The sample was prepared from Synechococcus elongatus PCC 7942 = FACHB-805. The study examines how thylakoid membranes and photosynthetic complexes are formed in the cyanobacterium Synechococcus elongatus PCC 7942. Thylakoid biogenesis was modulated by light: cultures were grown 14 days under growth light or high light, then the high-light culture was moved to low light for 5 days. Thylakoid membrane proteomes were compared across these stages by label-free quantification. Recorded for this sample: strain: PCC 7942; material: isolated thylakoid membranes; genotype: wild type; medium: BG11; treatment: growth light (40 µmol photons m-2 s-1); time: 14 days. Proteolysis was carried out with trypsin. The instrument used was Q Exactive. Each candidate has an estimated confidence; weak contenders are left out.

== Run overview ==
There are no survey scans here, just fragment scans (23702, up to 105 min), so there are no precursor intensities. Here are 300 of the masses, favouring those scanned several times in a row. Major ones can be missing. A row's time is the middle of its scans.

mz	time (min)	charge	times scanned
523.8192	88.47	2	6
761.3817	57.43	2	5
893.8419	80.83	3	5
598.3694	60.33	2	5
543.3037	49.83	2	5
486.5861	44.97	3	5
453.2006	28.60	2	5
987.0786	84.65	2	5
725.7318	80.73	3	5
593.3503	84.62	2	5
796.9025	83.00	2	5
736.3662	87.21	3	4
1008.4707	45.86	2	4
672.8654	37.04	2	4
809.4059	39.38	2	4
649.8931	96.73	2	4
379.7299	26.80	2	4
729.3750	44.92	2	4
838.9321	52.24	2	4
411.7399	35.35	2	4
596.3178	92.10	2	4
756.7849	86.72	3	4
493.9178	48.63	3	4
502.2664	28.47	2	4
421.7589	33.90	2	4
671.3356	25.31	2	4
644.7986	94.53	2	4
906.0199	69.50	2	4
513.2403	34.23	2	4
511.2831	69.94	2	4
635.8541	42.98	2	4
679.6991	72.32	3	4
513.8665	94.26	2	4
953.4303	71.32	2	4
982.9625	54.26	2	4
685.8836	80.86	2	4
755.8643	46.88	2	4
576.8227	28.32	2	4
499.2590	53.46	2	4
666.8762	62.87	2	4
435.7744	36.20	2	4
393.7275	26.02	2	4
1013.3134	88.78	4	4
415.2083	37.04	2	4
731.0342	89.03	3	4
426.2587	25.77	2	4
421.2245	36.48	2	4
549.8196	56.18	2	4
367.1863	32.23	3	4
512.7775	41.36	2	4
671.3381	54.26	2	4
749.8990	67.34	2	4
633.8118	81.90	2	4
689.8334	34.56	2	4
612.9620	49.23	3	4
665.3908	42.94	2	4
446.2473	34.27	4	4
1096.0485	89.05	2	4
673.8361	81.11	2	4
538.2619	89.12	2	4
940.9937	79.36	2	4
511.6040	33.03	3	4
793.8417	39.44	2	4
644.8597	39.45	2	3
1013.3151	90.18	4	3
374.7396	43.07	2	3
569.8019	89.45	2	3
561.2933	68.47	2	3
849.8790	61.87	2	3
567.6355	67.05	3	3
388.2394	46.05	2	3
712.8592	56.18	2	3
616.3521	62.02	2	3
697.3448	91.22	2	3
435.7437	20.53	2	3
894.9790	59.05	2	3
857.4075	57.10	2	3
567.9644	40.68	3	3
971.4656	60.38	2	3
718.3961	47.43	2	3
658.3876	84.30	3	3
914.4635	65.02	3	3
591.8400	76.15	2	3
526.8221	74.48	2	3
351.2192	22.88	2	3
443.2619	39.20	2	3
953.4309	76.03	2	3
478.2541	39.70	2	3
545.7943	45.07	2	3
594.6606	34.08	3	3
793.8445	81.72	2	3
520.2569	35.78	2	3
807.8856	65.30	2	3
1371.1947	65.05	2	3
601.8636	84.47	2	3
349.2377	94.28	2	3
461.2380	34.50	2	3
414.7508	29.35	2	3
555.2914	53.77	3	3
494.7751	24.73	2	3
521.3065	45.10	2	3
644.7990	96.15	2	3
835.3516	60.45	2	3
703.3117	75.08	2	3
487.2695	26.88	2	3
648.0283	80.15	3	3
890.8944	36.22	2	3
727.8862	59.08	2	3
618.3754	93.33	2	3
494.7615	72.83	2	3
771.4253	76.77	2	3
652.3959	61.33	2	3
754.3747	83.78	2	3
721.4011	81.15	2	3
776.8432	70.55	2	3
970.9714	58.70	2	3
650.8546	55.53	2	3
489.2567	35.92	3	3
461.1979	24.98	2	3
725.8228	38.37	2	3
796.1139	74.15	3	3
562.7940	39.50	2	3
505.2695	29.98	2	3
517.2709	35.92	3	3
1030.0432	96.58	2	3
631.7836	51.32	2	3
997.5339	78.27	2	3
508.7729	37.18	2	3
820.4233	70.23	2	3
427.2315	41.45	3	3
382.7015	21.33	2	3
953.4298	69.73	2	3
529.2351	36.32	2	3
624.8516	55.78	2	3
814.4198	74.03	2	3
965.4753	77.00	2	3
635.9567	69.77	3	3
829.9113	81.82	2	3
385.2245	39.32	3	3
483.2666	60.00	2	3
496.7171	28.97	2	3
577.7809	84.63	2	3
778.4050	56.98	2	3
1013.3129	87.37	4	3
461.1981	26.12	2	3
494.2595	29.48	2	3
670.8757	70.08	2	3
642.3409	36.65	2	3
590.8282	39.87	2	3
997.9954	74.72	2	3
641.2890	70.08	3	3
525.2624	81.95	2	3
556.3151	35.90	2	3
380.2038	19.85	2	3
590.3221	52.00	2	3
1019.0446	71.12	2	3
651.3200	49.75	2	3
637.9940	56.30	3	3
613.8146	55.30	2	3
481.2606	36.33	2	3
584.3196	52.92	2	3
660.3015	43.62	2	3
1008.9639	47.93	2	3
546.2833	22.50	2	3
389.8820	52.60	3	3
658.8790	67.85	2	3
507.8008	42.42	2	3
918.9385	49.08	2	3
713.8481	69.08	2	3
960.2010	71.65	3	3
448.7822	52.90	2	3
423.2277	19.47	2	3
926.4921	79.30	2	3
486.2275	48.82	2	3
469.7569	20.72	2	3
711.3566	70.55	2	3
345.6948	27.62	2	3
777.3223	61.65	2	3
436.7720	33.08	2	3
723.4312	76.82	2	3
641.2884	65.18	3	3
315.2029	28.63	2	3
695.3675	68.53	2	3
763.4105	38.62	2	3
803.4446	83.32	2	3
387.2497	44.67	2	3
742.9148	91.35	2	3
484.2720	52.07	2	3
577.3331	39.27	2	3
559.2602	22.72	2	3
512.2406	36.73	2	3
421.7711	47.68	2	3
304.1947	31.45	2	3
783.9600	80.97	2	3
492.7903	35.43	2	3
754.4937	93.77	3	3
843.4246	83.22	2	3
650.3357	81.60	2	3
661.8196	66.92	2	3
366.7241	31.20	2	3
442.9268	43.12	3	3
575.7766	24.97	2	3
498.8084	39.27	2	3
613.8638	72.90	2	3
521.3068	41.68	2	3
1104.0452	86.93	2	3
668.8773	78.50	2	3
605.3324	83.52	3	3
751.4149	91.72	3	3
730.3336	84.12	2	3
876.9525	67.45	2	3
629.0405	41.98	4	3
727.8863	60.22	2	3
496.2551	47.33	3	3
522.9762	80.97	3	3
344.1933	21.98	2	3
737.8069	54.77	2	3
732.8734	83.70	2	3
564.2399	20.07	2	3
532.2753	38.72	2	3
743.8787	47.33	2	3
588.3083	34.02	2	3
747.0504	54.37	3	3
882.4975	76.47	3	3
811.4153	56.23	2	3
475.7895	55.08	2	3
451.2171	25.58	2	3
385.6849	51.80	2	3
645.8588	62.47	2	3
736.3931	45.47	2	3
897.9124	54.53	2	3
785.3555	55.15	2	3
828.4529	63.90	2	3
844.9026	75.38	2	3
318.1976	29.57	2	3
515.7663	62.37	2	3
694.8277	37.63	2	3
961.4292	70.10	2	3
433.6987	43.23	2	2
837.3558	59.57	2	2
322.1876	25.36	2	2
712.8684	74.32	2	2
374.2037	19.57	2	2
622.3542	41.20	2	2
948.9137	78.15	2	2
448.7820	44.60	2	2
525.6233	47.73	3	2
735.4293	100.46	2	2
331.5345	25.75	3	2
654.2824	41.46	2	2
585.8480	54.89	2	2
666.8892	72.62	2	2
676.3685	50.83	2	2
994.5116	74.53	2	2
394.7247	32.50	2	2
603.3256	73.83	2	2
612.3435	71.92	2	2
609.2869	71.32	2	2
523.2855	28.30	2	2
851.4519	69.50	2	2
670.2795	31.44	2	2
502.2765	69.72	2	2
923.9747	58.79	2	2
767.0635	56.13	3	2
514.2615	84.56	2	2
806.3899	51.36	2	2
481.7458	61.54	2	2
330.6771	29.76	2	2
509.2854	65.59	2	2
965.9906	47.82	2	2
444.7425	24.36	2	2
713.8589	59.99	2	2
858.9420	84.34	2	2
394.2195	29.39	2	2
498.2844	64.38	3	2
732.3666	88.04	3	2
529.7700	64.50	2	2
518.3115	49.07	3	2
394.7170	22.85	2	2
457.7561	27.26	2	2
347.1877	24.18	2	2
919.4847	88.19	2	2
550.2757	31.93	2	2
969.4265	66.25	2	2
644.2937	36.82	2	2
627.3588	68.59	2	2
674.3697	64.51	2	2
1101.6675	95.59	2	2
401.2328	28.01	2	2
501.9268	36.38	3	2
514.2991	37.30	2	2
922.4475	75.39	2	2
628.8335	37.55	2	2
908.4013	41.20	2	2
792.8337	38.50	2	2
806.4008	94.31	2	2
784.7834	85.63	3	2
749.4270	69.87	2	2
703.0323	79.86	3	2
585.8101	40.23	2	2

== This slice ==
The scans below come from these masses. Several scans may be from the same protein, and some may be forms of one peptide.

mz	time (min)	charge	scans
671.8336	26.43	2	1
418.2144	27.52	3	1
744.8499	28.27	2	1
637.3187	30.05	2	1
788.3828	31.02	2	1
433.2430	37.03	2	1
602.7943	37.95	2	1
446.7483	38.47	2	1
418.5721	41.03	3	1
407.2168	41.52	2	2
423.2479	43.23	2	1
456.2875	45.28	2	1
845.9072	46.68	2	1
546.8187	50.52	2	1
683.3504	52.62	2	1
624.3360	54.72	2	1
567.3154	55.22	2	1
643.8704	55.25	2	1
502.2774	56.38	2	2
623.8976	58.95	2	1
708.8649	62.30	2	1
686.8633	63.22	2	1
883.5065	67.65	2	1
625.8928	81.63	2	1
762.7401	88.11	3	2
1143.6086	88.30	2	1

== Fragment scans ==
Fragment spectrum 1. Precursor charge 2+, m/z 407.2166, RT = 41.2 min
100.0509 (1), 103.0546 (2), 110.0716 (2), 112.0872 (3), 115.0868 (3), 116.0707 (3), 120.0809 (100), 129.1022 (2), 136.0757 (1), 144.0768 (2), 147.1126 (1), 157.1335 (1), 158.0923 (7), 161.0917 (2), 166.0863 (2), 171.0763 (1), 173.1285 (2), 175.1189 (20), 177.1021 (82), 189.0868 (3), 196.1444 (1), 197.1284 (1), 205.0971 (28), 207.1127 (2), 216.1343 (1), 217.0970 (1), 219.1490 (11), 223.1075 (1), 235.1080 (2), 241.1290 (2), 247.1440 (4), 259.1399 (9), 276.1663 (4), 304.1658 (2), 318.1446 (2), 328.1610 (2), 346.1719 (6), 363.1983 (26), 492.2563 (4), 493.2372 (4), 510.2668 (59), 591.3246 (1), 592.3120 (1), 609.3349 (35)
Candidate peptides:
1. GFVFSTR, confident, 99%
Matched peaks: 112.0872 = immonium R-NH3, 120.0809 = immonium F, 158.0923 = y1-NH3, 161.0917 = ST-CO internal, 171.0763 = ST-H2O internal, 175.1189 = y1, 177.1021 = a2, 189.0868 = ST internal, 205.0971 = b2, 207.1127 = FS-CO internal, 217.0970 = FS-H2O internal, 219.1490 = FV-CO internal, 235.1080 = FS internal, 247.1440 = FV internal, 259.1399 = y2-NH3, 276.1663 = y2, 304.1658 = b3, 346.1719 = y3-NH3, 363.1983 = y3, 492.2563 = y4-H2O, 493.2372 = y4-NH3, 510.2668 = y4, 591.3246 = y5-H2O, 592.3120 = y5-NH3, 609.3349 = y5

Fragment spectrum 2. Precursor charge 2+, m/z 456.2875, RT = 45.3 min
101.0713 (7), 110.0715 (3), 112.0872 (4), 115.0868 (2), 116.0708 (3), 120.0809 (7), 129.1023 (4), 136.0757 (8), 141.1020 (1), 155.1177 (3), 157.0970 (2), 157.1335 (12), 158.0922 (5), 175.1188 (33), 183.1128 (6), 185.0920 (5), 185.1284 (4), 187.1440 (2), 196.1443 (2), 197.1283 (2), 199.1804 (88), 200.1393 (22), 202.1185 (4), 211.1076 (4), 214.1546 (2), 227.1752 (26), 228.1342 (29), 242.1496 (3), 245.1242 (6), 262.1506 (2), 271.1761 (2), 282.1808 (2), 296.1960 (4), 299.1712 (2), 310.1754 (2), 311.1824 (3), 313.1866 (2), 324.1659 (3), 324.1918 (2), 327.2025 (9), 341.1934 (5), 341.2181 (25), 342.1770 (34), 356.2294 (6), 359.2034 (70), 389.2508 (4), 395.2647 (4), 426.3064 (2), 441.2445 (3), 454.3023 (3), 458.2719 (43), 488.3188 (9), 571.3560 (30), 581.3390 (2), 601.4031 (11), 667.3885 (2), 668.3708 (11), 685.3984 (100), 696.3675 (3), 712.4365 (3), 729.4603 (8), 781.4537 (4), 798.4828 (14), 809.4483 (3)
Candidate peptides:
1. LLNLVPSR, confident, 99%
Matched peaks: 112.0872 = immonium R-NH3, 157.0970 = PS-CO internal, 158.0922 = y1-NH3, 175.1188 = y1, 185.0920 = PS internal, 197.1283 = VP internal, 199.1804 = a2, 200.1393 = LN-CO internal, 227.1752 = b2, 228.1342 = LN internal, 245.1242 = y2-NH3, 262.1506 = y2, 324.1918 = b3-NH3, 327.2025 = NLV internal, 341.1934 = y3-H2O, 341.2181 = b3, 342.1770 = y3-NH3, 359.2034 = y3, 426.3064 = a4, 441.2445 = y4-NH3, 454.3023 = b4, 458.2719 = y4, 571.3560 = y5, 667.3885 = y6-H2O, 668.3708 = y6-NH3, 685.3984 = y6, 781.4537 = y7-NH3, 798.4828 = y7

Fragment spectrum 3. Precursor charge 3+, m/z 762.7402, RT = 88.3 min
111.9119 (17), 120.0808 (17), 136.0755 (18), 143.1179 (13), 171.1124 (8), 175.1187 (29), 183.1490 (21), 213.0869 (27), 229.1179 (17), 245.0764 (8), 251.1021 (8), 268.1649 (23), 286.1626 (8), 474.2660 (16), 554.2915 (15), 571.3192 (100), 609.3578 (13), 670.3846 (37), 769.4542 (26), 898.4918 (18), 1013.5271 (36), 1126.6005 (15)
Candidate peptides:
1. YSPDIGFPIGILDEVVPGLER, fairly confident, 90%
Matched peaks: 120.0808 = immonium F, 136.0755 = immonium Y, 143.1179 = IG-CO internal, 171.1124 = IG internal, 175.1187 = y1, 213.0869 = PD internal, 229.1179 = DI internal, 245.0764 = DE internal, 251.1021 = b2, 268.1649 = PIG internal, 286.1626 = y5²⁺, 474.2660 = y4, 554.2915 = y5-NH3, 571.3192 = y5, 609.3578 = PIGILD internal, 670.3846 = y6, 769.4542 = y7, 898.4918 = y8, 1013.5271 = y9, 1126.6005 = y10

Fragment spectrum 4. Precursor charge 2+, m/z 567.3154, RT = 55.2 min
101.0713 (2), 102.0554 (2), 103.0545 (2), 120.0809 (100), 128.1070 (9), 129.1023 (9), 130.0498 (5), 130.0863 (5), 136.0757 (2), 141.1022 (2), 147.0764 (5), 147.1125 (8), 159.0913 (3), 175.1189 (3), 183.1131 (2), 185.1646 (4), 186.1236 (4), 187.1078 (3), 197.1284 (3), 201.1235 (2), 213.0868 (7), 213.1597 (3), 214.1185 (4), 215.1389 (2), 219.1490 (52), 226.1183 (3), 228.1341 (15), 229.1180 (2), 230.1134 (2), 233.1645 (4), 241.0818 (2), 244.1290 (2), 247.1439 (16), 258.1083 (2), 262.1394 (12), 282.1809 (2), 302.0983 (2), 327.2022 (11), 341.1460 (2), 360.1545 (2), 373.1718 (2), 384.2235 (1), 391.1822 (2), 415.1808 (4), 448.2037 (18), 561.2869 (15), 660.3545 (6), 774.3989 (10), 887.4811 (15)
Candidate peptides:
1. FVLNVLGEDK, confident, 99%
Matched peaks: 102.0554 = immonium E, 120.0809 = immonium F, 129.1023 = y1-H2O, 130.0863 = y1-NH3, 147.1125 = y1, 185.1646 = VL-CO internal, 186.1236 = NV-CO internal, 213.1597 = VL internal, 214.1185 = NV internal, 219.1490 = a2, 228.1341 = LN internal, 244.1290 = y2-H2O, 247.1439 = b2, 262.1394 = y2, 302.0983 = GED internal, 327.2022 = VLN internal, 373.1718 = y3-H2O, 384.2235 = NVLG internal, 391.1822 = y3, 415.1808 = LGED internal, 448.2037 = y4, 561.2869 = y5, 660.3545 = y6, 774.3989 = y7, 887.4811 = y8

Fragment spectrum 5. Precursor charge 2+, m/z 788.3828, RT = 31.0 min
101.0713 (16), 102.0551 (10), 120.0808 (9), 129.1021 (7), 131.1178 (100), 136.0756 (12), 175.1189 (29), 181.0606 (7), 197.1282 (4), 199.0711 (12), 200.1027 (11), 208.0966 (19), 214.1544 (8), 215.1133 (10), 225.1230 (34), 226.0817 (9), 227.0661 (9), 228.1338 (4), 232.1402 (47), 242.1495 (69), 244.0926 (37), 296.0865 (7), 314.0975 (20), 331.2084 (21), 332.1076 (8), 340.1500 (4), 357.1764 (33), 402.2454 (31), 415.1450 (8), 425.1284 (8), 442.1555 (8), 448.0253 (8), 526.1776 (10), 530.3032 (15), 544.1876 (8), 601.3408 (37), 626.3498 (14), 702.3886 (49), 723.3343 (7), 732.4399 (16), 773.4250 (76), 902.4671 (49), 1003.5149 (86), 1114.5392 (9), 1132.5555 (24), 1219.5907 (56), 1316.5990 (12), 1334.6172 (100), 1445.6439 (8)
Candidate peptides:
1. LQDSETEATAQAVGR, confident, 99%
Matched peaks: 101.0713 = immonium Q, 102.0551 = immonium E, 175.1189 = y1, 200.1027 = AQ internal, 214.1544 = a2, 215.1133 = y2-NH3, 225.1230 = b2-NH3, 228.1338 = AVG internal, 232.1402 = y2, 242.1495 = b2, 244.0926 = QD internal, 314.0975 = DSE-H2O internal, 331.2084 = y3, 332.1076 = DSE internal, 340.1500 = b3-NH3, 357.1764 = b3, 402.2454 = y4, 530.3032 = y5, 601.3408 = y6, 702.3886 = y7, 723.3343 = y14-NH3²⁺, 773.4250 = y8, 902.4671 = y9, 1003.5149 = y10, 1114.5392 = y11-H2O, 1132.5555 = y11, 1219.5907 = y12, 1316.5990 = y13-H2O, 1334.6172 = y13, 1445.6439 = y14-NH3

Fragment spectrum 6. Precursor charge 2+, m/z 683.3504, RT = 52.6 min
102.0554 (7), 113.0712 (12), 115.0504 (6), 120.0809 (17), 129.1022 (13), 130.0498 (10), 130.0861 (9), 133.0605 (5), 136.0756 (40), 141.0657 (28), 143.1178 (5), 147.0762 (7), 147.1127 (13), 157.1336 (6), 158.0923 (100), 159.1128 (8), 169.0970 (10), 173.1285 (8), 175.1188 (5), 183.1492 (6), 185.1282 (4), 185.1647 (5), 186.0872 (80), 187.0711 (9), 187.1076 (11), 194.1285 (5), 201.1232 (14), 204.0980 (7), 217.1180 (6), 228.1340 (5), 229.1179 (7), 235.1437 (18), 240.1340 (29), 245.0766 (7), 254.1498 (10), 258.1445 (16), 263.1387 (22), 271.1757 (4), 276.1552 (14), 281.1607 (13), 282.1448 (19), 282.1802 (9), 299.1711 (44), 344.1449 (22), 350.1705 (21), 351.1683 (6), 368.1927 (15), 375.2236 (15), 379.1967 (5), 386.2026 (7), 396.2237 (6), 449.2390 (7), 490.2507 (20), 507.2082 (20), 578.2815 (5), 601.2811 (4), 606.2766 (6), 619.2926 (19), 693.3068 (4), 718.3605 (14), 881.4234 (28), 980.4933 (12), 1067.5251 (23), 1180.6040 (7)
Candidate peptides:
1. NALSVYVEDVEK, confident, 99%
Matched peaks: 102.0554 = immonium E, 129.1022 = y1-H2O, 130.0861 = y1-NH3, 136.0756 = immonium Y, 147.1127 = y1, 157.1336 = AL-CO internal, 158.0923 = a2, 159.1128 = SV-CO internal, 169.0970 = SV-H2O internal, 173.1285 = LS-CO internal, 185.1282 = AL internal, 186.0872 = b2, 187.1076 = SV internal, 201.1232 = LS internal, 229.1179 = VE internal, 235.1437 = VY-CO internal, 245.0766 = ED internal, 258.1445 = y2-H2O, 263.1387 = VY internal, 271.1757 = a3, 276.1552 = y2, 281.1607 = b3-H2O, 282.1448 = b3-NH3, 299.1711 = b3, 344.1449 = VED internal, 350.1705 = SVY internal, 351.1683 = y6-NH3²⁺, 368.1927 = b4-H2O, 375.2236 = y3, 386.2026 = b4, 449.2390 = SVYV internal, 490.2507 = y4, 507.2082 = YVED internal, 601.2811 = y5-H2O, 619.2926 = y5, 718.3605 = y6, 881.4234 = y7, 980.4933 = y8, 1067.5251 = y9, 1180.6040 = y10

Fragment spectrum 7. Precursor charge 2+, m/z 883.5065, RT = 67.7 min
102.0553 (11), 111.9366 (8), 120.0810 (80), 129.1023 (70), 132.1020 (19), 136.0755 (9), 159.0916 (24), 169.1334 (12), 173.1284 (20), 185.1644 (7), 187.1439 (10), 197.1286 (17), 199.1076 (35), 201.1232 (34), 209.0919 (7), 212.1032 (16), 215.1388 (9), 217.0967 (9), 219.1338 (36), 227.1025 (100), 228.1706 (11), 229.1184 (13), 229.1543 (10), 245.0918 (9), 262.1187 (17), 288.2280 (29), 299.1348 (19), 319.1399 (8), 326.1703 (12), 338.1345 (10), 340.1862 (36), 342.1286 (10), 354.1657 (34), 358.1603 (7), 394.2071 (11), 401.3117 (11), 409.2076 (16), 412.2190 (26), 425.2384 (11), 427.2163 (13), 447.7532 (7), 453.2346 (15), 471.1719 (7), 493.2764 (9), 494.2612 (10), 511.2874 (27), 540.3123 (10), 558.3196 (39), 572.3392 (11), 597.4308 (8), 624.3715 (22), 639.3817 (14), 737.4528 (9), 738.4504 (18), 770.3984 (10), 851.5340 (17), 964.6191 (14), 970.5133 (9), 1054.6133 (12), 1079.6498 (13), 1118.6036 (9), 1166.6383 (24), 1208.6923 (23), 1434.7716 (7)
Candidate peptides:
1. VKPNSLVLIDEPELSL, fairly confident, 90%
Matched peaks: 102.0553 = immonium E, 132.1020 = y1, 201.1232 = y2-H2O, 219.1338 = y2, 228.1706 = b2, 299.1348 = PNS internal, 340.1862 = PEL internal, 342.1286 = DEP internal, 358.1603 = IDE internal, 412.2190 = PNSL internal, 427.2163 = PELS internal, 471.1719 = DEPE internal, 511.2874 = PNSLV internal, 624.3715 = PNSLVL internal, 639.3817 = b6, 738.4504 = b7, 851.5340 = b8, 964.6191 = b9, 1079.6498 = b10, 1208.6923 = b11, 1434.7716 = b13

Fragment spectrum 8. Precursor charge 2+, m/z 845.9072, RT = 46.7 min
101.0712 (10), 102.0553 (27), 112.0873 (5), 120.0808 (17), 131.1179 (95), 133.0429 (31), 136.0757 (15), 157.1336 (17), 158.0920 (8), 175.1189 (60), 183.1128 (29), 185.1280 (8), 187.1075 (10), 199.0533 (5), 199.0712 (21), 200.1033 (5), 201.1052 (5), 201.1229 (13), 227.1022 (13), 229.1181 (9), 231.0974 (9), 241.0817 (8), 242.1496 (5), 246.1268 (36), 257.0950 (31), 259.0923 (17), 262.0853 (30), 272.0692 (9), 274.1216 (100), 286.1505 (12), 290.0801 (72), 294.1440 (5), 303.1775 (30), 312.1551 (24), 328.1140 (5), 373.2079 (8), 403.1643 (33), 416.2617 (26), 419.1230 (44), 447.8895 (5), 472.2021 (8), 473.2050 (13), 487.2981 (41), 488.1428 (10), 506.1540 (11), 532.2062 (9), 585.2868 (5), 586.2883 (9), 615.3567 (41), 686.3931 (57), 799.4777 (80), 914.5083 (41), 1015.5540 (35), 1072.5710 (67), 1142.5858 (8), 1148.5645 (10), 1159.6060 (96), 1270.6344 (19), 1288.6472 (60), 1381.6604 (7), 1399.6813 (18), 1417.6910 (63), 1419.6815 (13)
Candidate peptides:
1. IC(cam)EESGTDLAQALQR, confident, 99%
Matched peaks: 101.0712 = immonium Q, 102.0553 = immonium E, 112.0873 = immonium R-NH3, 133.0429 = immonium C(cam), 157.1336 = LA-CO internal, 158.0920 = y1-NH3, 175.1189 = y1, 185.1280 = LA internal, 200.1033 = AQ internal, 201.1229 = DL-CO internal, 229.1181 = DL internal, 231.0974 = EE-CO internal, 241.0817 = EE-H2O internal, 242.1496 = LQ internal, 246.1268 = a2, 259.0923 = EE internal, 262.0853 = C(cam)E-CO internal, 272.0692 = C(cam)E-H2O internal, 274.1216 = b2, 286.1505 = y2-NH3, 290.0801 = C(cam)E internal, 303.1775 = y2, 403.1643 = b3, 416.2617 = y3, 419.1230 = C(cam)EE internal, 487.2981 = y4, 506.1540 = C(cam)EES internal, 532.2062 = b4, 615.3567 = y5, 686.3931 = y6, 799.4777 = y7, 914.5083 = y8, 1015.5540 = y9, 1072.5710 = y10, 1142.5858 = y11-NH3, 1159.6060 = y11, 1270.6344 = y12-H2O, 1288.6472 = y12, 1399.6813 = y13-H2O, 1417.6910 = y13

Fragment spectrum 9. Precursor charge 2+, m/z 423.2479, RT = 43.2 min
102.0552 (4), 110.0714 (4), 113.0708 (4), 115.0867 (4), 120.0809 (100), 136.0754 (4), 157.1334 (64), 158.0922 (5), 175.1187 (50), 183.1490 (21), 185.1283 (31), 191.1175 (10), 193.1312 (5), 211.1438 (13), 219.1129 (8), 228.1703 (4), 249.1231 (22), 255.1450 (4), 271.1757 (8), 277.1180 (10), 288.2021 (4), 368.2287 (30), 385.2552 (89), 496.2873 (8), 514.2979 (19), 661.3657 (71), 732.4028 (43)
Candidate peptides:
1. LAFEPIR, confident, 99%
Matched peaks: 102.0552 = immonium E, 120.0809 = immonium F, 157.1334 = a2, 158.0922 = y1-NH3, 175.1187 = y1, 183.1490 = PI-CO internal, 185.1283 = b2, 191.1175 = AF-CO internal, 211.1438 = PI internal, 219.1129 = AF internal, 249.1231 = FE-CO internal, 271.1757 = y2-NH3, 277.1180 = FE internal, 288.2021 = y2, 368.2287 = y3-NH3, 385.2552 = y3, 496.2873 = y4-H2O, 514.2979 = y4, 661.3657 = y5, 732.4028 = y6

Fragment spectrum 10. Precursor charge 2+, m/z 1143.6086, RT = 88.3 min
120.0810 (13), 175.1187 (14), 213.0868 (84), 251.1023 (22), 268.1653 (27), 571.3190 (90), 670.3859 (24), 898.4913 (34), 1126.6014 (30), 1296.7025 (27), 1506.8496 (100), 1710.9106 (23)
Same neutral mass as scan 3, at another charge and at about the same time. The peaks in common include scan 3's b2, y1, y5, y6, y8 and y10.
Candidate peptides:
1. YSPDIGFPIGILDEVVPGLER, fairly confident, 90%
Matched peaks: 120.0810 = immonium F, 175.1187 = y1, 213.0868 = PD internal, 251.1023 = b2, 268.1653 = PIG internal, 571.3190 = y5, 670.3859 = y6, 898.4913 = y8, 1126.6014 = y10, 1296.7025 = y12, 1506.8496 = y14

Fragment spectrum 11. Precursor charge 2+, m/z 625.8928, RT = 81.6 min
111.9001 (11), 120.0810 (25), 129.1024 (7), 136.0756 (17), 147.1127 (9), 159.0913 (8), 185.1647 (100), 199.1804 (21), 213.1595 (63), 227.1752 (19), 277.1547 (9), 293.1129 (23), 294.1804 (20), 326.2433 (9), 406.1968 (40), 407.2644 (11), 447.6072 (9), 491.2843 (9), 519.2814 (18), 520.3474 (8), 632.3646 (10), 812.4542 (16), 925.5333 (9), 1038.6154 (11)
Candidate peptides:
1. LVLLYELLFK, confident, 99%
Matched peaks: 120.0810 = immonium F, 129.1024 = y1-H2O, 136.0756 = immonium Y, 147.1127 = y1, 185.1647 = a2, 199.1804 = LL-CO internal, 213.1595 = b2, 227.1752 = LL internal, 277.1547 = y2-NH3, 293.1129 = YE internal, 294.1804 = y2, 326.2433 = b3, 406.1968 = LYE internal, 407.2644 = y3, 519.2814 = LLYE internal, 520.3474 = y4, 632.3646 = y5-NH3, 812.4542 = y6, 925.5333 = y7, 1038.6154 = y8

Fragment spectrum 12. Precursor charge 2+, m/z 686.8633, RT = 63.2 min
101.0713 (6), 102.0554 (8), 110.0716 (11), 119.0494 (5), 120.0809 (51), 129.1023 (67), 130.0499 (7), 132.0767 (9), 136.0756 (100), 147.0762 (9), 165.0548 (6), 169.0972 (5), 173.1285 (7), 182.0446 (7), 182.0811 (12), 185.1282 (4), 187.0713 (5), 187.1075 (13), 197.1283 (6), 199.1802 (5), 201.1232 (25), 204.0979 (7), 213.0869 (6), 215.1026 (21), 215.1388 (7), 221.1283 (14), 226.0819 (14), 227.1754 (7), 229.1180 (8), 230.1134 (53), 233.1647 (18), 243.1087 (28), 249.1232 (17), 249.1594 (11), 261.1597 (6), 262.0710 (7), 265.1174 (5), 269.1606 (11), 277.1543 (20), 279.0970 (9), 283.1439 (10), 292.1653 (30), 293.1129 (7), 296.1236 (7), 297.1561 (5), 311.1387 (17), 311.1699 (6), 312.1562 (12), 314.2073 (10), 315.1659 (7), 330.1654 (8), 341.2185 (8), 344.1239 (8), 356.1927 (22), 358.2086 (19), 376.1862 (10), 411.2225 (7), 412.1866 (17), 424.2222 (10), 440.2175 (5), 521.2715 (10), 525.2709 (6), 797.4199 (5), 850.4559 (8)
Candidate peptides:
1. VDITFYLYKPN, confident, 99%
Matched peaks: 120.0809 = immonium F, 136.0756 = immonium Y, 187.1075 = a2, 213.0869 = y2-NH3, 215.1026 = b2, 230.1134 = y2, 312.1562 = DIT-H2O internal, 330.1654 = DIT internal, 358.2086 = y3, 411.2225 = b4-H2O, 412.1866 = TFY internal, 424.2222 = FYL internal, 440.2175 = YLY internal, 521.2715 = y4, 525.2709 = ITFY internal, 797.4199 = y6

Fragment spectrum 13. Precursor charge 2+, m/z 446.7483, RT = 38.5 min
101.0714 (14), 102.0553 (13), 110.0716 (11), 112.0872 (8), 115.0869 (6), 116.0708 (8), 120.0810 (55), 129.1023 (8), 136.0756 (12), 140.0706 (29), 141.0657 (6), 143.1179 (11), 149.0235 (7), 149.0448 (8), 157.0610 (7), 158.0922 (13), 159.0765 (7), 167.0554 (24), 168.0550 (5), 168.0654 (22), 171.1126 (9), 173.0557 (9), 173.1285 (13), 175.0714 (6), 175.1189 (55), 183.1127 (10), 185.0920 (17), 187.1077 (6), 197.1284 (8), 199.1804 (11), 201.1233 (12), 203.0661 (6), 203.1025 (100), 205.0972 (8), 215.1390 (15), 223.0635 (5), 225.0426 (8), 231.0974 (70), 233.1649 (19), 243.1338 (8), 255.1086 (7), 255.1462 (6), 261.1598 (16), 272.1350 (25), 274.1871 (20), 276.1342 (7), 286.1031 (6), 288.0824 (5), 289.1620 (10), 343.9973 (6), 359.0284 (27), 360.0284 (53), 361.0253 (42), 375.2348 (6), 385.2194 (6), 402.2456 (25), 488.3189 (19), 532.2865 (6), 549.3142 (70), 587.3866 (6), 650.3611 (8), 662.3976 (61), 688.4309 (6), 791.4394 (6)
Candidate peptides:
1. TEIFLNR, confident, 99%
Matched peaks: 102.0553 = immonium E, 112.0872 = immonium R-NH3, 120.0810 = immonium F, 158.0922 = y1-NH3, 175.1189 = y1, 203.1025 = a2, 215.1390 = EI-CO internal, 231.0974 = b2, 233.1649 = IF-CO internal, 243.1338 = EI internal, 261.1598 = IF internal, 272.1350 = y2-NH3, 289.1620 = y2, 385.2194 = y3-NH3, 402.2456 = y3, 532.2865 = y4-NH3, 549.3142 = y4, 662.3976 = y5, 791.4394 = y6

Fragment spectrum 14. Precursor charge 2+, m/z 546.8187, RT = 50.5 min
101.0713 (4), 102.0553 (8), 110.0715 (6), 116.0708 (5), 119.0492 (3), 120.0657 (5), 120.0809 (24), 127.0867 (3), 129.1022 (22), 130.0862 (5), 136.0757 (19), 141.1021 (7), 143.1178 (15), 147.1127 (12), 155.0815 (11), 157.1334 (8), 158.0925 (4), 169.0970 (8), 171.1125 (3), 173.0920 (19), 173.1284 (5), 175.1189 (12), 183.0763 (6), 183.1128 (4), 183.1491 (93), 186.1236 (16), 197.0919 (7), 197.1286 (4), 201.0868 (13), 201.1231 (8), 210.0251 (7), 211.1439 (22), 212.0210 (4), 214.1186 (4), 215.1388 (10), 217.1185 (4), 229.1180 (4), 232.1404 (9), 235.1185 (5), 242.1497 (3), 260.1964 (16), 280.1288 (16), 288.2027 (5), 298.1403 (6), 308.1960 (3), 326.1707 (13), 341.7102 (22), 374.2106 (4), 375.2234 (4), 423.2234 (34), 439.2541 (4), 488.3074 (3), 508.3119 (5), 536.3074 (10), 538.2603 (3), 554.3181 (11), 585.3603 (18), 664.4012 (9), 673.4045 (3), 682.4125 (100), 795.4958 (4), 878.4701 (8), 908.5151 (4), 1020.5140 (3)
Candidate peptides:
1. EAPIPPLDLK, confident, 99%
Matched peaks: 102.0553 = a1, 129.1022 = y1-H2O, 130.0862 = y1-NH3, 147.1127 = y1, 173.0920 = a2, 183.0763 = b2-H2O, 201.0868 = b2, 260.1964 = y2, 280.1288 = b3-H2O, 298.1403 = b3, 308.1960 = PIP internal, 326.1707 = PLD internal, 341.7102 = y6²⁺, 375.2234 = y3, 423.2234 = PPLD internal, 439.2541 = PLDL internal, 488.3074 = y4, 536.3074 = PPLDL internal, 585.3603 = y5, 664.4012 = y6-H2O, 682.4125 = y6, 795.4958 = y7

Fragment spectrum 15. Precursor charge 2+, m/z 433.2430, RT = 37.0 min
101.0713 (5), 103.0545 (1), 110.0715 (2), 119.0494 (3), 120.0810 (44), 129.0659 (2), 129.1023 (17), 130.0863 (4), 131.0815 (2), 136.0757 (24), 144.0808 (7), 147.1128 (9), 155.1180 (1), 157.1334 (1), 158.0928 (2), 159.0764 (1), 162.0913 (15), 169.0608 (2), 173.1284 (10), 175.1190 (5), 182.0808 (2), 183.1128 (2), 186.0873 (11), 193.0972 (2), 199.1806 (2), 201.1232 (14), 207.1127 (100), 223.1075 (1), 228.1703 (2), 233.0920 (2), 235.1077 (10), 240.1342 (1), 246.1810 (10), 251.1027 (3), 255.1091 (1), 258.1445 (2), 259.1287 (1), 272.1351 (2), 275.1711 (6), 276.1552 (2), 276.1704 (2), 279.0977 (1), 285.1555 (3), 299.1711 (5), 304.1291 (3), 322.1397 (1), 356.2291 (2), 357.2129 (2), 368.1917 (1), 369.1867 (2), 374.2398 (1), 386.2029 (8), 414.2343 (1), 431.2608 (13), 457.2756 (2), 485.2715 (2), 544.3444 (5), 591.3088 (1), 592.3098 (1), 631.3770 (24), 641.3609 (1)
Candidate peptides:
1. SFSLGQVK, confident, 99%
Matched peaks: 101.0713 = immonium Q, 120.0810 = immonium F, 129.1023 = y1-H2O, 130.0863 = y1-NH3, 147.1128 = y1, 158.0928 = GQ-CO internal, 173.1284 = SL-CO internal, 183.1128 = SL-H2O internal, 186.0873 = GQ internal, 201.1232 = SL internal, 207.1127 = a2, 228.1703 = y2-H2O, 235.1077 = b2, 240.1342 = SLG-H2O internal, 246.1810 = y2, 258.1445 = SLG internal, 285.1555 = GQV internal, 299.1711 = LGQ internal, 304.1291 = b3-H2O, 322.1397 = b3, 356.2291 = y3-H2O, 357.2129 = y3-NH3, 374.2398 = y3, 386.2029 = SLGQ internal, 414.2343 = y4-NH3, 431.2608 = y4, 544.3444 = y5, 631.3770 = y6

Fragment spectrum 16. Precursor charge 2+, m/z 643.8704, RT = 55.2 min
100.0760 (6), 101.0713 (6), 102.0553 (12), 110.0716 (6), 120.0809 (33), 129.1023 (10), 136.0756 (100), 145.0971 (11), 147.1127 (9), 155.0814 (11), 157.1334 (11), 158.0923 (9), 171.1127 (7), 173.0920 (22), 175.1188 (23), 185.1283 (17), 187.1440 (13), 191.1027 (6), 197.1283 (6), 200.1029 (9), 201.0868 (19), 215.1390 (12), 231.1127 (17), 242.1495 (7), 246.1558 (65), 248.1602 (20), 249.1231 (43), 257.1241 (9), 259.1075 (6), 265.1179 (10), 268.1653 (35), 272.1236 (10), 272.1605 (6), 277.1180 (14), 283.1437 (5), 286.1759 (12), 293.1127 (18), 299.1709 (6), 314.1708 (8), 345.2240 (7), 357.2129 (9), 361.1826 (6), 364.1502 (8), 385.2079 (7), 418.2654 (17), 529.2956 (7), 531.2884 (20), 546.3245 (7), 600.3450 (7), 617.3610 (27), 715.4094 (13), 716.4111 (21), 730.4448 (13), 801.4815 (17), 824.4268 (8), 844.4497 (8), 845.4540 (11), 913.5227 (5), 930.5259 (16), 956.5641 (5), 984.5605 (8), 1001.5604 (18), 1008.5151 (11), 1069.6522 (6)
Candidate peptides:
1. ATIAEAIAQGITK, confident, 99%
Matched peaks: 101.0713 = immonium Q, 102.0553 = immonium E, 129.1023 = y1-H2O, 145.0971 = a2, 147.1127 = y1, 155.0814 = b2-H2O, 173.0920 = b2, 248.1602 = y2, 257.1241 = AQG internal, 268.1653 = b3-H2O, 272.1236 = AEA internal, 272.1605 = GIT internal, 286.1759 = b3, 299.1709 = QGI internal, 314.1708 = IAE internal, 357.2129 = b4, 385.2079 = IAEA internal, 418.2654 = y4, 529.2956 = y5-NH3, 546.3245 = y5, 617.3610 = y6, 730.4448 = y7, 801.4815 = y8, 930.5259 = y9, 1001.5604 = y10

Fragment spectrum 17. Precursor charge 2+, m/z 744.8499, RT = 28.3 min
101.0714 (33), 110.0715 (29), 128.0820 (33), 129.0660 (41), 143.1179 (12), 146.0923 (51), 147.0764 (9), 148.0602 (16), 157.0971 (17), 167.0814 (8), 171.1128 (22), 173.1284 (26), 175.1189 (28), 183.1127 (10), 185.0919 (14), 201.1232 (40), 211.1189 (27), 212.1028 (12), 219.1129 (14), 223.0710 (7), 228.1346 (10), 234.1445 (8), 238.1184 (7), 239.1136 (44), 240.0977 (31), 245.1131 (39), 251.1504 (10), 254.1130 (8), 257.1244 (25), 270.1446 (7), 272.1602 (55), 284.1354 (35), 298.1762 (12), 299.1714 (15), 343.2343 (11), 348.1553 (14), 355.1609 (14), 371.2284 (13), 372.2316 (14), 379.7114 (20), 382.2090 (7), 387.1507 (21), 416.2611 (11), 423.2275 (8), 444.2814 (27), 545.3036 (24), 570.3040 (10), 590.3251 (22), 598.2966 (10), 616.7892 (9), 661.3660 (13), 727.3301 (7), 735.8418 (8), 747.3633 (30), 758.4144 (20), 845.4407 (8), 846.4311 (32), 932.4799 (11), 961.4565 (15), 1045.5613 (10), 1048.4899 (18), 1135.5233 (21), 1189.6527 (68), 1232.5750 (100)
Candidate peptides:
1. QQPSSDVSDEQLR, confident, 99%
Matched peaks: 101.0714 = a1, 175.1189 = y1, 239.1136 = b2-H2O, 240.0977 = b2-NH3, 257.1244 = b2, 387.1507 = PSSD internal, 416.2611 = y3, 545.3036 = y4, 616.7892 = y11²⁺, 735.8418 = p-H2O²⁺, 747.3633 = y6, 846.4311 = y7, 961.4565 = y8, 1048.4899 = y9, 1135.5233 = y10, 1232.5750 = y11

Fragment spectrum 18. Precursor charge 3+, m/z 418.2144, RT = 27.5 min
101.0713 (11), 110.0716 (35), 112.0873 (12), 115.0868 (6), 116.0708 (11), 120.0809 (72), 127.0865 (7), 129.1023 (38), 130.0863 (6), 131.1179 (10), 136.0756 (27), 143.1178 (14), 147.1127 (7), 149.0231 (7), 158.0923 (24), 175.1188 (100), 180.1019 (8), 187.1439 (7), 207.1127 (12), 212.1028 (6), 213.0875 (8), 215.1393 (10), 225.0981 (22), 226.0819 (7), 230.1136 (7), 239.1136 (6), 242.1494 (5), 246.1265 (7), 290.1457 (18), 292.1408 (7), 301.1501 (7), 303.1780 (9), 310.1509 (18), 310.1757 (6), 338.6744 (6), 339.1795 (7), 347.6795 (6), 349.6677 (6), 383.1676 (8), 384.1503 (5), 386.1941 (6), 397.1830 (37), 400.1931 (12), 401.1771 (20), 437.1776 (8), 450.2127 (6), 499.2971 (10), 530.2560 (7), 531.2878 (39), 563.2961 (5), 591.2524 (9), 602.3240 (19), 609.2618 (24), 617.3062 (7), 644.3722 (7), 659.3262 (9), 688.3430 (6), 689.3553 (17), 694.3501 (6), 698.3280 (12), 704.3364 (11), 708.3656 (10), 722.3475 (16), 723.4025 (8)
Candidate peptides:
1. ATHSPDLIQDR, confident, 99%
Matched peaks: 101.0713 = immonium Q, 110.0716 = immonium H, 112.0873 = immonium R-NH3, 158.0923 = y1-NH3, 175.1188 = y1, 213.0875 = PD internal, 225.0981 = HS internal, 239.1136 = TH internal, 242.1494 = IQ internal, 290.1457 = y2, 292.1408 = b3-H2O, 310.1509 = b3, 397.1830 = b4, 400.1931 = y3-H2O, 401.1771 = y3-NH3, 437.1776 = HSPD internal, 531.2878 = y4, 591.2524 = b6-H2O, 609.2618 = b6, 644.3722 = y5, 694.3501 = a7, 704.3364 = b7-H2O, 722.3475 = b7

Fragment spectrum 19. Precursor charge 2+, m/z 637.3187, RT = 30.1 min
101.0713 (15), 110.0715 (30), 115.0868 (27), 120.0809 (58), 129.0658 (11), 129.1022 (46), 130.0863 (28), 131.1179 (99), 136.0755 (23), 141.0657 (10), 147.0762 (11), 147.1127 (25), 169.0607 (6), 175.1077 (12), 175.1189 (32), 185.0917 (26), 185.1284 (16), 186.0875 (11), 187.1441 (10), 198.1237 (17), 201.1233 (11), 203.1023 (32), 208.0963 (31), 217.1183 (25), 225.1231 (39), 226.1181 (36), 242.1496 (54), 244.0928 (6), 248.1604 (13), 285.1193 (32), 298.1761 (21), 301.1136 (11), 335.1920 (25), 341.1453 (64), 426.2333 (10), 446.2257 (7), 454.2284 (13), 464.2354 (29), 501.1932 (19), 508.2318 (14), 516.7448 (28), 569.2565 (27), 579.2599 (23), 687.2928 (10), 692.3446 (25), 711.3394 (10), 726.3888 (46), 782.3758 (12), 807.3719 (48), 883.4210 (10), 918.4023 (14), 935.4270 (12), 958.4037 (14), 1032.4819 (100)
Candidate peptides:
1. IQPQDIDESTK, confident, 99%
Matched peaks: 101.0713 = immonium Q, 129.1022 = y1-H2O, 130.0863 = y1-NH3, 147.1127 = y1, 225.1231 = b2-NH3, 242.1496 = b2, 248.1604 = y2, 335.1920 = y3, 341.1453 = PQD internal, 446.2257 = y4-H2O, 454.2284 = PQDI internal, 464.2354 = y4, 508.2318 = y9-NH3²⁺, 516.7448 = y9²⁺, 569.2565 = PQDID internal, 579.2599 = y5, 692.3446 = y6, 807.3719 = y7, 918.4023 = y8-NH3, 935.4270 = y8, 1032.4819 = y9

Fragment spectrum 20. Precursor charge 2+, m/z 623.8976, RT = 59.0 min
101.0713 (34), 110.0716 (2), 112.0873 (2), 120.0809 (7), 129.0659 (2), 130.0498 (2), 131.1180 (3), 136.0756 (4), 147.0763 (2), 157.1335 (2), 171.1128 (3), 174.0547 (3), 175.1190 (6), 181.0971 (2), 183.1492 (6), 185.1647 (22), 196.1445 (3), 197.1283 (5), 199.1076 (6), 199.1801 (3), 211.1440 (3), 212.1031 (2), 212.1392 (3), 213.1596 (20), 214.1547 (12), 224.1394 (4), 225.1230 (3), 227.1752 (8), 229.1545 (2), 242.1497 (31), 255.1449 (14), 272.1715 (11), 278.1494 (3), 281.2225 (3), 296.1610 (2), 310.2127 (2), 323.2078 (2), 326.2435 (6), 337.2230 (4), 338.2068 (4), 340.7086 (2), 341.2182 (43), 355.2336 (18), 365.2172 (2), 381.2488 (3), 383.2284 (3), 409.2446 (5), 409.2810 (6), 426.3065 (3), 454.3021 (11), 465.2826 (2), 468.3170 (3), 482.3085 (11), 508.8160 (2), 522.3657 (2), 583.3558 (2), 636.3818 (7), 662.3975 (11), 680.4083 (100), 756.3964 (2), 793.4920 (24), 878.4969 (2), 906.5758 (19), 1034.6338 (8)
Candidate peptides:
1. VLQLLPTPIPR, confident, 99%
Matched peaks: 101.0713 = immonium Q, 112.0873 = immonium R-NH3, 171.1128 = PT-CO internal, 175.1190 = y1, 181.0971 = PT-H2O internal, 183.1492 = LP-CO internal, 185.1647 = a2, 199.1076 = PT internal, 199.1801 = LL-CO internal, 211.1440 = LP internal, 213.1596 = b2, 214.1547 = LQ-CO internal, 227.1752 = LL internal, 242.1497 = LQ internal, 255.1449 = y2-NH3, 272.1715 = y2, 278.1494 = PTP-H2O internal, 296.1610 = PTP internal, 323.2078 = b3-H2O, 340.7086 = y6²⁺, 341.2182 = b3, 355.2336 = LQL internal, 409.2446 = LPTP internal, 426.3065 = a4, 454.3021 = b4, 465.2826 = y4-NH3, 468.3170 = LQLL internal, 482.3085 = y4, 508.8160 = y9-H2O²⁺, 583.3558 = y5, 662.3975 = y6-H2O, 680.4083 = y6, 793.4920 = y7, 906.5758 = y8, 1034.6338 = y9

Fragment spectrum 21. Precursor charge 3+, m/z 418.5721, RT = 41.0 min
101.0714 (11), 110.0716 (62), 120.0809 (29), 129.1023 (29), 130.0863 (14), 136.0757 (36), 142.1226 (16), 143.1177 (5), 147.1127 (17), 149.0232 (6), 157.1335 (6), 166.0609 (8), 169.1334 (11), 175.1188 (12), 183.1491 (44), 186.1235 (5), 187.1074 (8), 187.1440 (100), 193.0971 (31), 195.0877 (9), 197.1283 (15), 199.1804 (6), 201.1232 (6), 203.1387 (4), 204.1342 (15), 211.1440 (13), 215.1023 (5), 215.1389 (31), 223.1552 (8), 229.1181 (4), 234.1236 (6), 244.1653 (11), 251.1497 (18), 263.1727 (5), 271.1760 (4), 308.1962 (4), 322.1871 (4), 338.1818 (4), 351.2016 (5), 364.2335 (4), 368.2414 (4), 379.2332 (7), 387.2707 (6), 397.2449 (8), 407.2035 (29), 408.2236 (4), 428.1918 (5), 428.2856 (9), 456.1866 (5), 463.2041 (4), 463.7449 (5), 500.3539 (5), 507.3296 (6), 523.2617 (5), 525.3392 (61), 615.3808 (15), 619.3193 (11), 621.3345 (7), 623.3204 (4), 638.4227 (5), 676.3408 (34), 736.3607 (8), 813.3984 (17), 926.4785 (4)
Candidate peptides:
1. ITIIHGPNGFGK, confident, 99%
Matched peaks: 110.0716 = immonium H, 120.0809 = immonium F, 129.1023 = y1-H2O, 130.0863 = y1-NH3, 147.1127 = y1, 186.1235 = y2-H2O, 187.1074 = y2-NH3, 187.1440 = a2, 195.0877 = HG internal, 197.1283 = b2-H2O, 204.1342 = y2, 215.1389 = b2, 223.1552 = IH-CO internal, 251.1497 = IH internal, 351.2016 = y3, 364.2335 = IIH internal, 407.2035 = y8²⁺, 408.2236 = y4, 463.7449 = y9²⁺, 619.3193 = y6, 676.3408 = y7, 813.3984 = y8, 926.4785 = y9

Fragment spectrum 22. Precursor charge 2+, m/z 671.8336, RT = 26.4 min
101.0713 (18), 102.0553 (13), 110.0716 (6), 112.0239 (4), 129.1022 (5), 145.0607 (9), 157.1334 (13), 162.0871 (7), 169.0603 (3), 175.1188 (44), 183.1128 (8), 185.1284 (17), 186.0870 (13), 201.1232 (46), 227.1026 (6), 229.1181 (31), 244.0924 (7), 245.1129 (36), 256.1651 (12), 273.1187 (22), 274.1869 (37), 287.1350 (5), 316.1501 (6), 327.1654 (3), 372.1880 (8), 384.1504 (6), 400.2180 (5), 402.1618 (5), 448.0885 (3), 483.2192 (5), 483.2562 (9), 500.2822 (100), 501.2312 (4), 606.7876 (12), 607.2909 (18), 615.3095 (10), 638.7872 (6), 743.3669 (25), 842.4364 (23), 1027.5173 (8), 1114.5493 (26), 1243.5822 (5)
Candidate peptides:
1. VESGQVQDPEVR, confident, 99%
Matched peaks: 101.0713 = immonium Q, 102.0553 = immonium E, 145.0607 = SG internal, 175.1188 = y1, 186.0870 = GQ internal, 201.1232 = a2, 227.1026 = PE internal, 229.1181 = b2, 244.0924 = QD internal, 273.1187 = SGQ internal, 274.1869 = y2, 316.1501 = b3, 372.1880 = y6²⁺, 402.1618 = ESGQ internal, 483.2192 = b5-H2O, 483.2562 = y4-NH3, 500.2822 = y4, 501.2312 = b5, 615.3095 = y5, 743.3669 = y6, 842.4364 = y7, 1027.5173 = y9, 1114.5493 = y10, 1243.5822 = y11

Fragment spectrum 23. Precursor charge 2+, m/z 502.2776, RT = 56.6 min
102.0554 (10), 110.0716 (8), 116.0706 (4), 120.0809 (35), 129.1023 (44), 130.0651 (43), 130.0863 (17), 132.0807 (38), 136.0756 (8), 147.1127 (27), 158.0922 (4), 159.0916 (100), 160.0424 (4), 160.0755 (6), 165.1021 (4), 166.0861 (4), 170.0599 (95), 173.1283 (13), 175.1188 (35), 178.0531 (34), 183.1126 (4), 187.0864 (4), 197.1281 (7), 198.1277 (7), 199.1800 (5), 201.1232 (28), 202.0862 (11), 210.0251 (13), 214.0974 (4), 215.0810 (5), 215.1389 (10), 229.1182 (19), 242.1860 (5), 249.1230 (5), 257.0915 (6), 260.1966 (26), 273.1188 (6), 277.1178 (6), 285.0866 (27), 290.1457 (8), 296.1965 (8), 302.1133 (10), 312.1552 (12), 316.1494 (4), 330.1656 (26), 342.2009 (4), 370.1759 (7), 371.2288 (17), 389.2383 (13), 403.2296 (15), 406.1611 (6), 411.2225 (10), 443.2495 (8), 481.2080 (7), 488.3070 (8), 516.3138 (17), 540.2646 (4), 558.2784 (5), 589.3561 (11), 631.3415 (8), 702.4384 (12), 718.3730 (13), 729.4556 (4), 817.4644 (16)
Candidate peptides:
1. WDLTVELK, confident, 99%
Matched peaks: 102.0554 = immonium E, 129.1023 = y1-H2O, 130.0863 = y1-NH3, 147.1127 = y1, 159.0916 = immonium W, 242.1860 = y2-H2O, 260.1966 = y2, 302.1133 = b2, 312.1552 = DLT-H2O internal, 330.1656 = DLT internal, 342.2009 = VEL internal, 371.2288 = y3-H2O, 389.2383 = y3, 443.2495 = LTVE internal, 488.3070 = y4, 589.3561 = y5, 702.4384 = y6, 817.4644 = y7
Another precursor seems to contribute: AKFEELASDLIDR (3+), giving 175.1188 = y1, 290.1457 = y2, 403.2296 = y3, 516.3138 = y4, 631.3415 = y5, 718.3730 = b6

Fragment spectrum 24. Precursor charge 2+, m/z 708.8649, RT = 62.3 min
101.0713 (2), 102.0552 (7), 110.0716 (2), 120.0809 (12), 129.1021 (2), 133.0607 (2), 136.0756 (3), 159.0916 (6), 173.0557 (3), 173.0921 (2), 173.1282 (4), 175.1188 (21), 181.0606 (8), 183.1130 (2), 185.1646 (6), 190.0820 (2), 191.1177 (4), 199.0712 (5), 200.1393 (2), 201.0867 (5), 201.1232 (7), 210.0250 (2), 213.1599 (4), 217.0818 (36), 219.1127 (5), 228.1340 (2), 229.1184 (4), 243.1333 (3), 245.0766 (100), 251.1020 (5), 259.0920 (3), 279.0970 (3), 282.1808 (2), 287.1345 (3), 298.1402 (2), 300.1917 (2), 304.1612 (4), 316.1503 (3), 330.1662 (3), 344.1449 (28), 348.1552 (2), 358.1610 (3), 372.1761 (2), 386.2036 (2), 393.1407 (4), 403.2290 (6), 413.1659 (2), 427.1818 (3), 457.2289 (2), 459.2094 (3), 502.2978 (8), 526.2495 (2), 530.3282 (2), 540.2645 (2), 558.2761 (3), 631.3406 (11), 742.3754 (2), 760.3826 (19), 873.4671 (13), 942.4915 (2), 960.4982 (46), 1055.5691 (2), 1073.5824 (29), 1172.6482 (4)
Candidate peptides:
1. DEVLSLEEVVER, confident, 99%
Matched peaks: 102.0552 = immonium E, 173.1282 = LS-CO internal, 175.1188 = y1, 183.1130 = LS-H2O internal, 185.1646 = VL-CO internal, 201.1232 = LS internal, 213.1599 = VL internal, 217.0818 = a2, 229.1184 = EV internal, 243.1333 = LE internal, 245.0766 = b2, 259.0920 = EE internal, 282.1808 = VLS-H2O internal, 287.1345 = y2-NH3, 300.1917 = VLS internal, 304.1612 = y2, 316.1503 = a3, 330.1662 = SLE internal, 344.1449 = b3, 358.1610 = EEV internal, 372.1761 = LEE internal, 386.2036 = y3-NH3, 403.2290 = y3, 457.2289 = b4, 459.2094 = SLEE internal, 502.2978 = y4, 526.2495 = b5-H2O, 631.3406 = y5, 742.3754 = y6-H2O, 760.3826 = y6, 873.4671 = y7, 942.4915 = y8-H2O, 960.4982 = y8, 1055.5691 = y9-H2O, 1073.5824 = y9, 1172.6482 = y10

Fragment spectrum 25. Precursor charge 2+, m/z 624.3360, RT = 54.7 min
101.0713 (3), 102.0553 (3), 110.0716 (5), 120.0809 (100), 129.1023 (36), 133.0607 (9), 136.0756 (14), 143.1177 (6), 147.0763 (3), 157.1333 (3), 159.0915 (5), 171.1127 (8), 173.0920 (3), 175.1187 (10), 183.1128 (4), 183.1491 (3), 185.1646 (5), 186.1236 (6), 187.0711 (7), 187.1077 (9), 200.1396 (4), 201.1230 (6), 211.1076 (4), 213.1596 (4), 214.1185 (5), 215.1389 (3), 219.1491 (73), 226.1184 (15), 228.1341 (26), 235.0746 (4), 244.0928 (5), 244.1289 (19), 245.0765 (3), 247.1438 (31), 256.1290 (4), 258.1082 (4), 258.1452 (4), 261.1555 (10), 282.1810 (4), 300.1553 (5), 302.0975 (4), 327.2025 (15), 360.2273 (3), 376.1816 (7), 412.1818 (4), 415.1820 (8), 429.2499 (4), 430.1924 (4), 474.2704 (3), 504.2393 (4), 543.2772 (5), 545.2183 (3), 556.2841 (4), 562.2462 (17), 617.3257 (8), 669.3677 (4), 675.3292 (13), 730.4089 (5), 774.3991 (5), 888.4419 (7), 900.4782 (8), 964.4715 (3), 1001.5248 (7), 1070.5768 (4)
Relative to scan 4, this peptide measures about 114.04 Da heavier. Shared peaks include that scan's b2. Shifted by that mass: that scan's y1 to 261.1555 (y2 here), y2 to 376.1816 (y3 here), y4 to 562.2462 (y5 here), y5 to 675.3292 (y6 here), y6 to 774.3991 (y7 here).
Candidate peptides:
1. FVLNVLGEDKN, confident, 99%
Matched peaks: 102.0553 = immonium E, 120.0809 = immonium F, 133.0607 = y1, 143.1177 = LG-CO internal, 171.1127 = LG internal, 185.1646 = VL-CO internal, 186.1236 = NV-CO internal, 187.0711 = GE internal, 200.1396 = LN-CO internal, 213.1596 = VL internal, 214.1185 = NV internal, 219.1491 = a2, 228.1341 = LN internal, 244.1289 = y2-NH3, 245.0765 = ED internal, 247.1438 = b2, 261.1555 = y2, 300.1553 = LGE internal, 302.0975 = GED internal, 327.2025 = VLN internal, 360.2273 = b3, 376.1816 = y3, 415.1820 = LGED internal, 430.1924 = GEDK internal, 474.2704 = b4, 545.2183 = y5-NH3, 562.2462 = y5, 675.3292 = y6, 774.3991 = y7, 888.4419 = y8, 1001.5248 = y9

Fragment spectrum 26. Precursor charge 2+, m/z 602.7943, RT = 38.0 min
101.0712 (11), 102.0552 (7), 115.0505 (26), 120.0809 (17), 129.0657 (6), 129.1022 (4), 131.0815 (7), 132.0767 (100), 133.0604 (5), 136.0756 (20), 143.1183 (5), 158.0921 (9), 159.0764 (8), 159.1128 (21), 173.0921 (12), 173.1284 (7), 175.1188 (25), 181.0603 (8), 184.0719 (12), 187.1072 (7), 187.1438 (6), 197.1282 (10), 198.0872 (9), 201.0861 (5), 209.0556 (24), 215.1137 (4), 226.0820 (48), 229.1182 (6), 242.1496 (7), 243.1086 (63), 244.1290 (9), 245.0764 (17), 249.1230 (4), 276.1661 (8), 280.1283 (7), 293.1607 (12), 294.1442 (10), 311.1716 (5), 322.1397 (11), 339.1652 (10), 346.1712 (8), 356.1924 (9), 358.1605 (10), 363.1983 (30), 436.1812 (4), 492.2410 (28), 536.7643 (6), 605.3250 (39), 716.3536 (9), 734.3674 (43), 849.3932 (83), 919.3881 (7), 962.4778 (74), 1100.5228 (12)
Candidate peptides:
1. NQLDELESTR, confident, 99%
Matched peaks: 101.0712 = immonium Q, 102.0552 = immonium E, 158.0921 = y1-NH3, 175.1188 = y1, 215.1137 = a2, 226.0820 = b2-NH3, 229.1182 = LD internal, 242.1496 = QL internal, 243.1086 = b2, 245.0764 = DE internal, 276.1661 = y2, 339.1652 = b3-NH3, 346.1712 = y3-NH3, 356.1924 = b3, 358.1605 = LDE internal, 363.1983 = y3, 492.2410 = y4, 536.7643 = y9-H2O²⁺, 605.3250 = y5, 716.3536 = y6-H2O, 734.3674 = y6, 849.3932 = y7, 962.4778 = y8

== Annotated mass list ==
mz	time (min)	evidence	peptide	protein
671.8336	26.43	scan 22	VESGQVQDPEVR	Flavoprotein (Q31M79)
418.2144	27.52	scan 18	ATHSPDLIQDR	ATPase (Q31RV6)
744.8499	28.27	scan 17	QQPSSDVSDEQLR	ATPase (Q31RV6)
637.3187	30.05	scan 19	IQPQDIDESTK	ATPase (Q31RV6)
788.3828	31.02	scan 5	LQDSETEATAQAVGR	Flavoprotein (Q31M79)
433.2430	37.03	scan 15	SFSLGQVK	ATPase (Q31RV6)
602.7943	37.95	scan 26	NQLDELESTR	ATPase (Q31RV6)
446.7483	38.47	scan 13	TEIFLNR	Flavoprotein (Q31M79)
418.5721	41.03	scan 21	ITIIHGPNGFGK	ATPase (Q31RV6)
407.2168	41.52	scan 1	GFVFSTR	ATPase (Q31RV6)
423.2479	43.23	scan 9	LAFEPIR	Flavoprotein (Q31M79)
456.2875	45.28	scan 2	LLNLVPSR	ATPase (Q31RV6)
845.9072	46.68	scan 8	IC(cam)EESGTDLAQALQR	Flavoprotein (Q31M79)
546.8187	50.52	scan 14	EAPIPPLDLK	Flavoprotein (Q31M79)
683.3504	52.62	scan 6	NALSVYVEDVEK	ATPase (Q31RV6)
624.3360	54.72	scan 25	FVLNVLGEDKN	Flavoprotein (Q31M79)
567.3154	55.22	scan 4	FVLNVLGEDK	Flavoprotein (Q31M79)
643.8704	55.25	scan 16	ATIAEAIAQGITK	Flavoprotein (Q31M79)
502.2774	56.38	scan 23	WDLTVELK	ATPase (Q31RV6)
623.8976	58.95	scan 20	VLQLLPTPIPR	Flavoprotein (Q31M79)
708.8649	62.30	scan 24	DEVLSLEEVVER	ATPase (Q31RV6)
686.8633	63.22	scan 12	VDITFYLYKPN	ATPase (Q31RV6)
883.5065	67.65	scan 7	VKPNSLVLIDEPELSL	ATPase (Q31RV6)
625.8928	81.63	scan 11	LVLLYELLFK	ATPase (Q31RV6)
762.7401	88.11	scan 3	YSPDIGFPIGILDEVVPGLER	ATPase (Q31RV6)
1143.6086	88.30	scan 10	YSPDIGFPIGILDEVVPGLER	ATPase (Q31RV6)

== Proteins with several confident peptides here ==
- Scans 1, 2, 3, 6, 7, 10, 11, 12, 15, 17, 18, 19, 21, 23, 24 and 26: 15 peptides of ATPase (Synpcc7942_0181, Q31RV6). These scans cover residues 27-38, 89-99, 104-132, 144-155, 197-204, 255-277, 296-318, 355-361, 384-409 and 435-453 of its 457 residues.
- Scans 4, 5, 8, 9, 13, 14, 16, 20, 22 and 25: 10 peptides of Flavoprotein (Synpcc7942_1810, Q31M79). These scans cover residues 64-70, 128-137, 152-162, 279-291, 378-384, 396-410, 423-437, 491-501 and 561-572 of its 584 residues.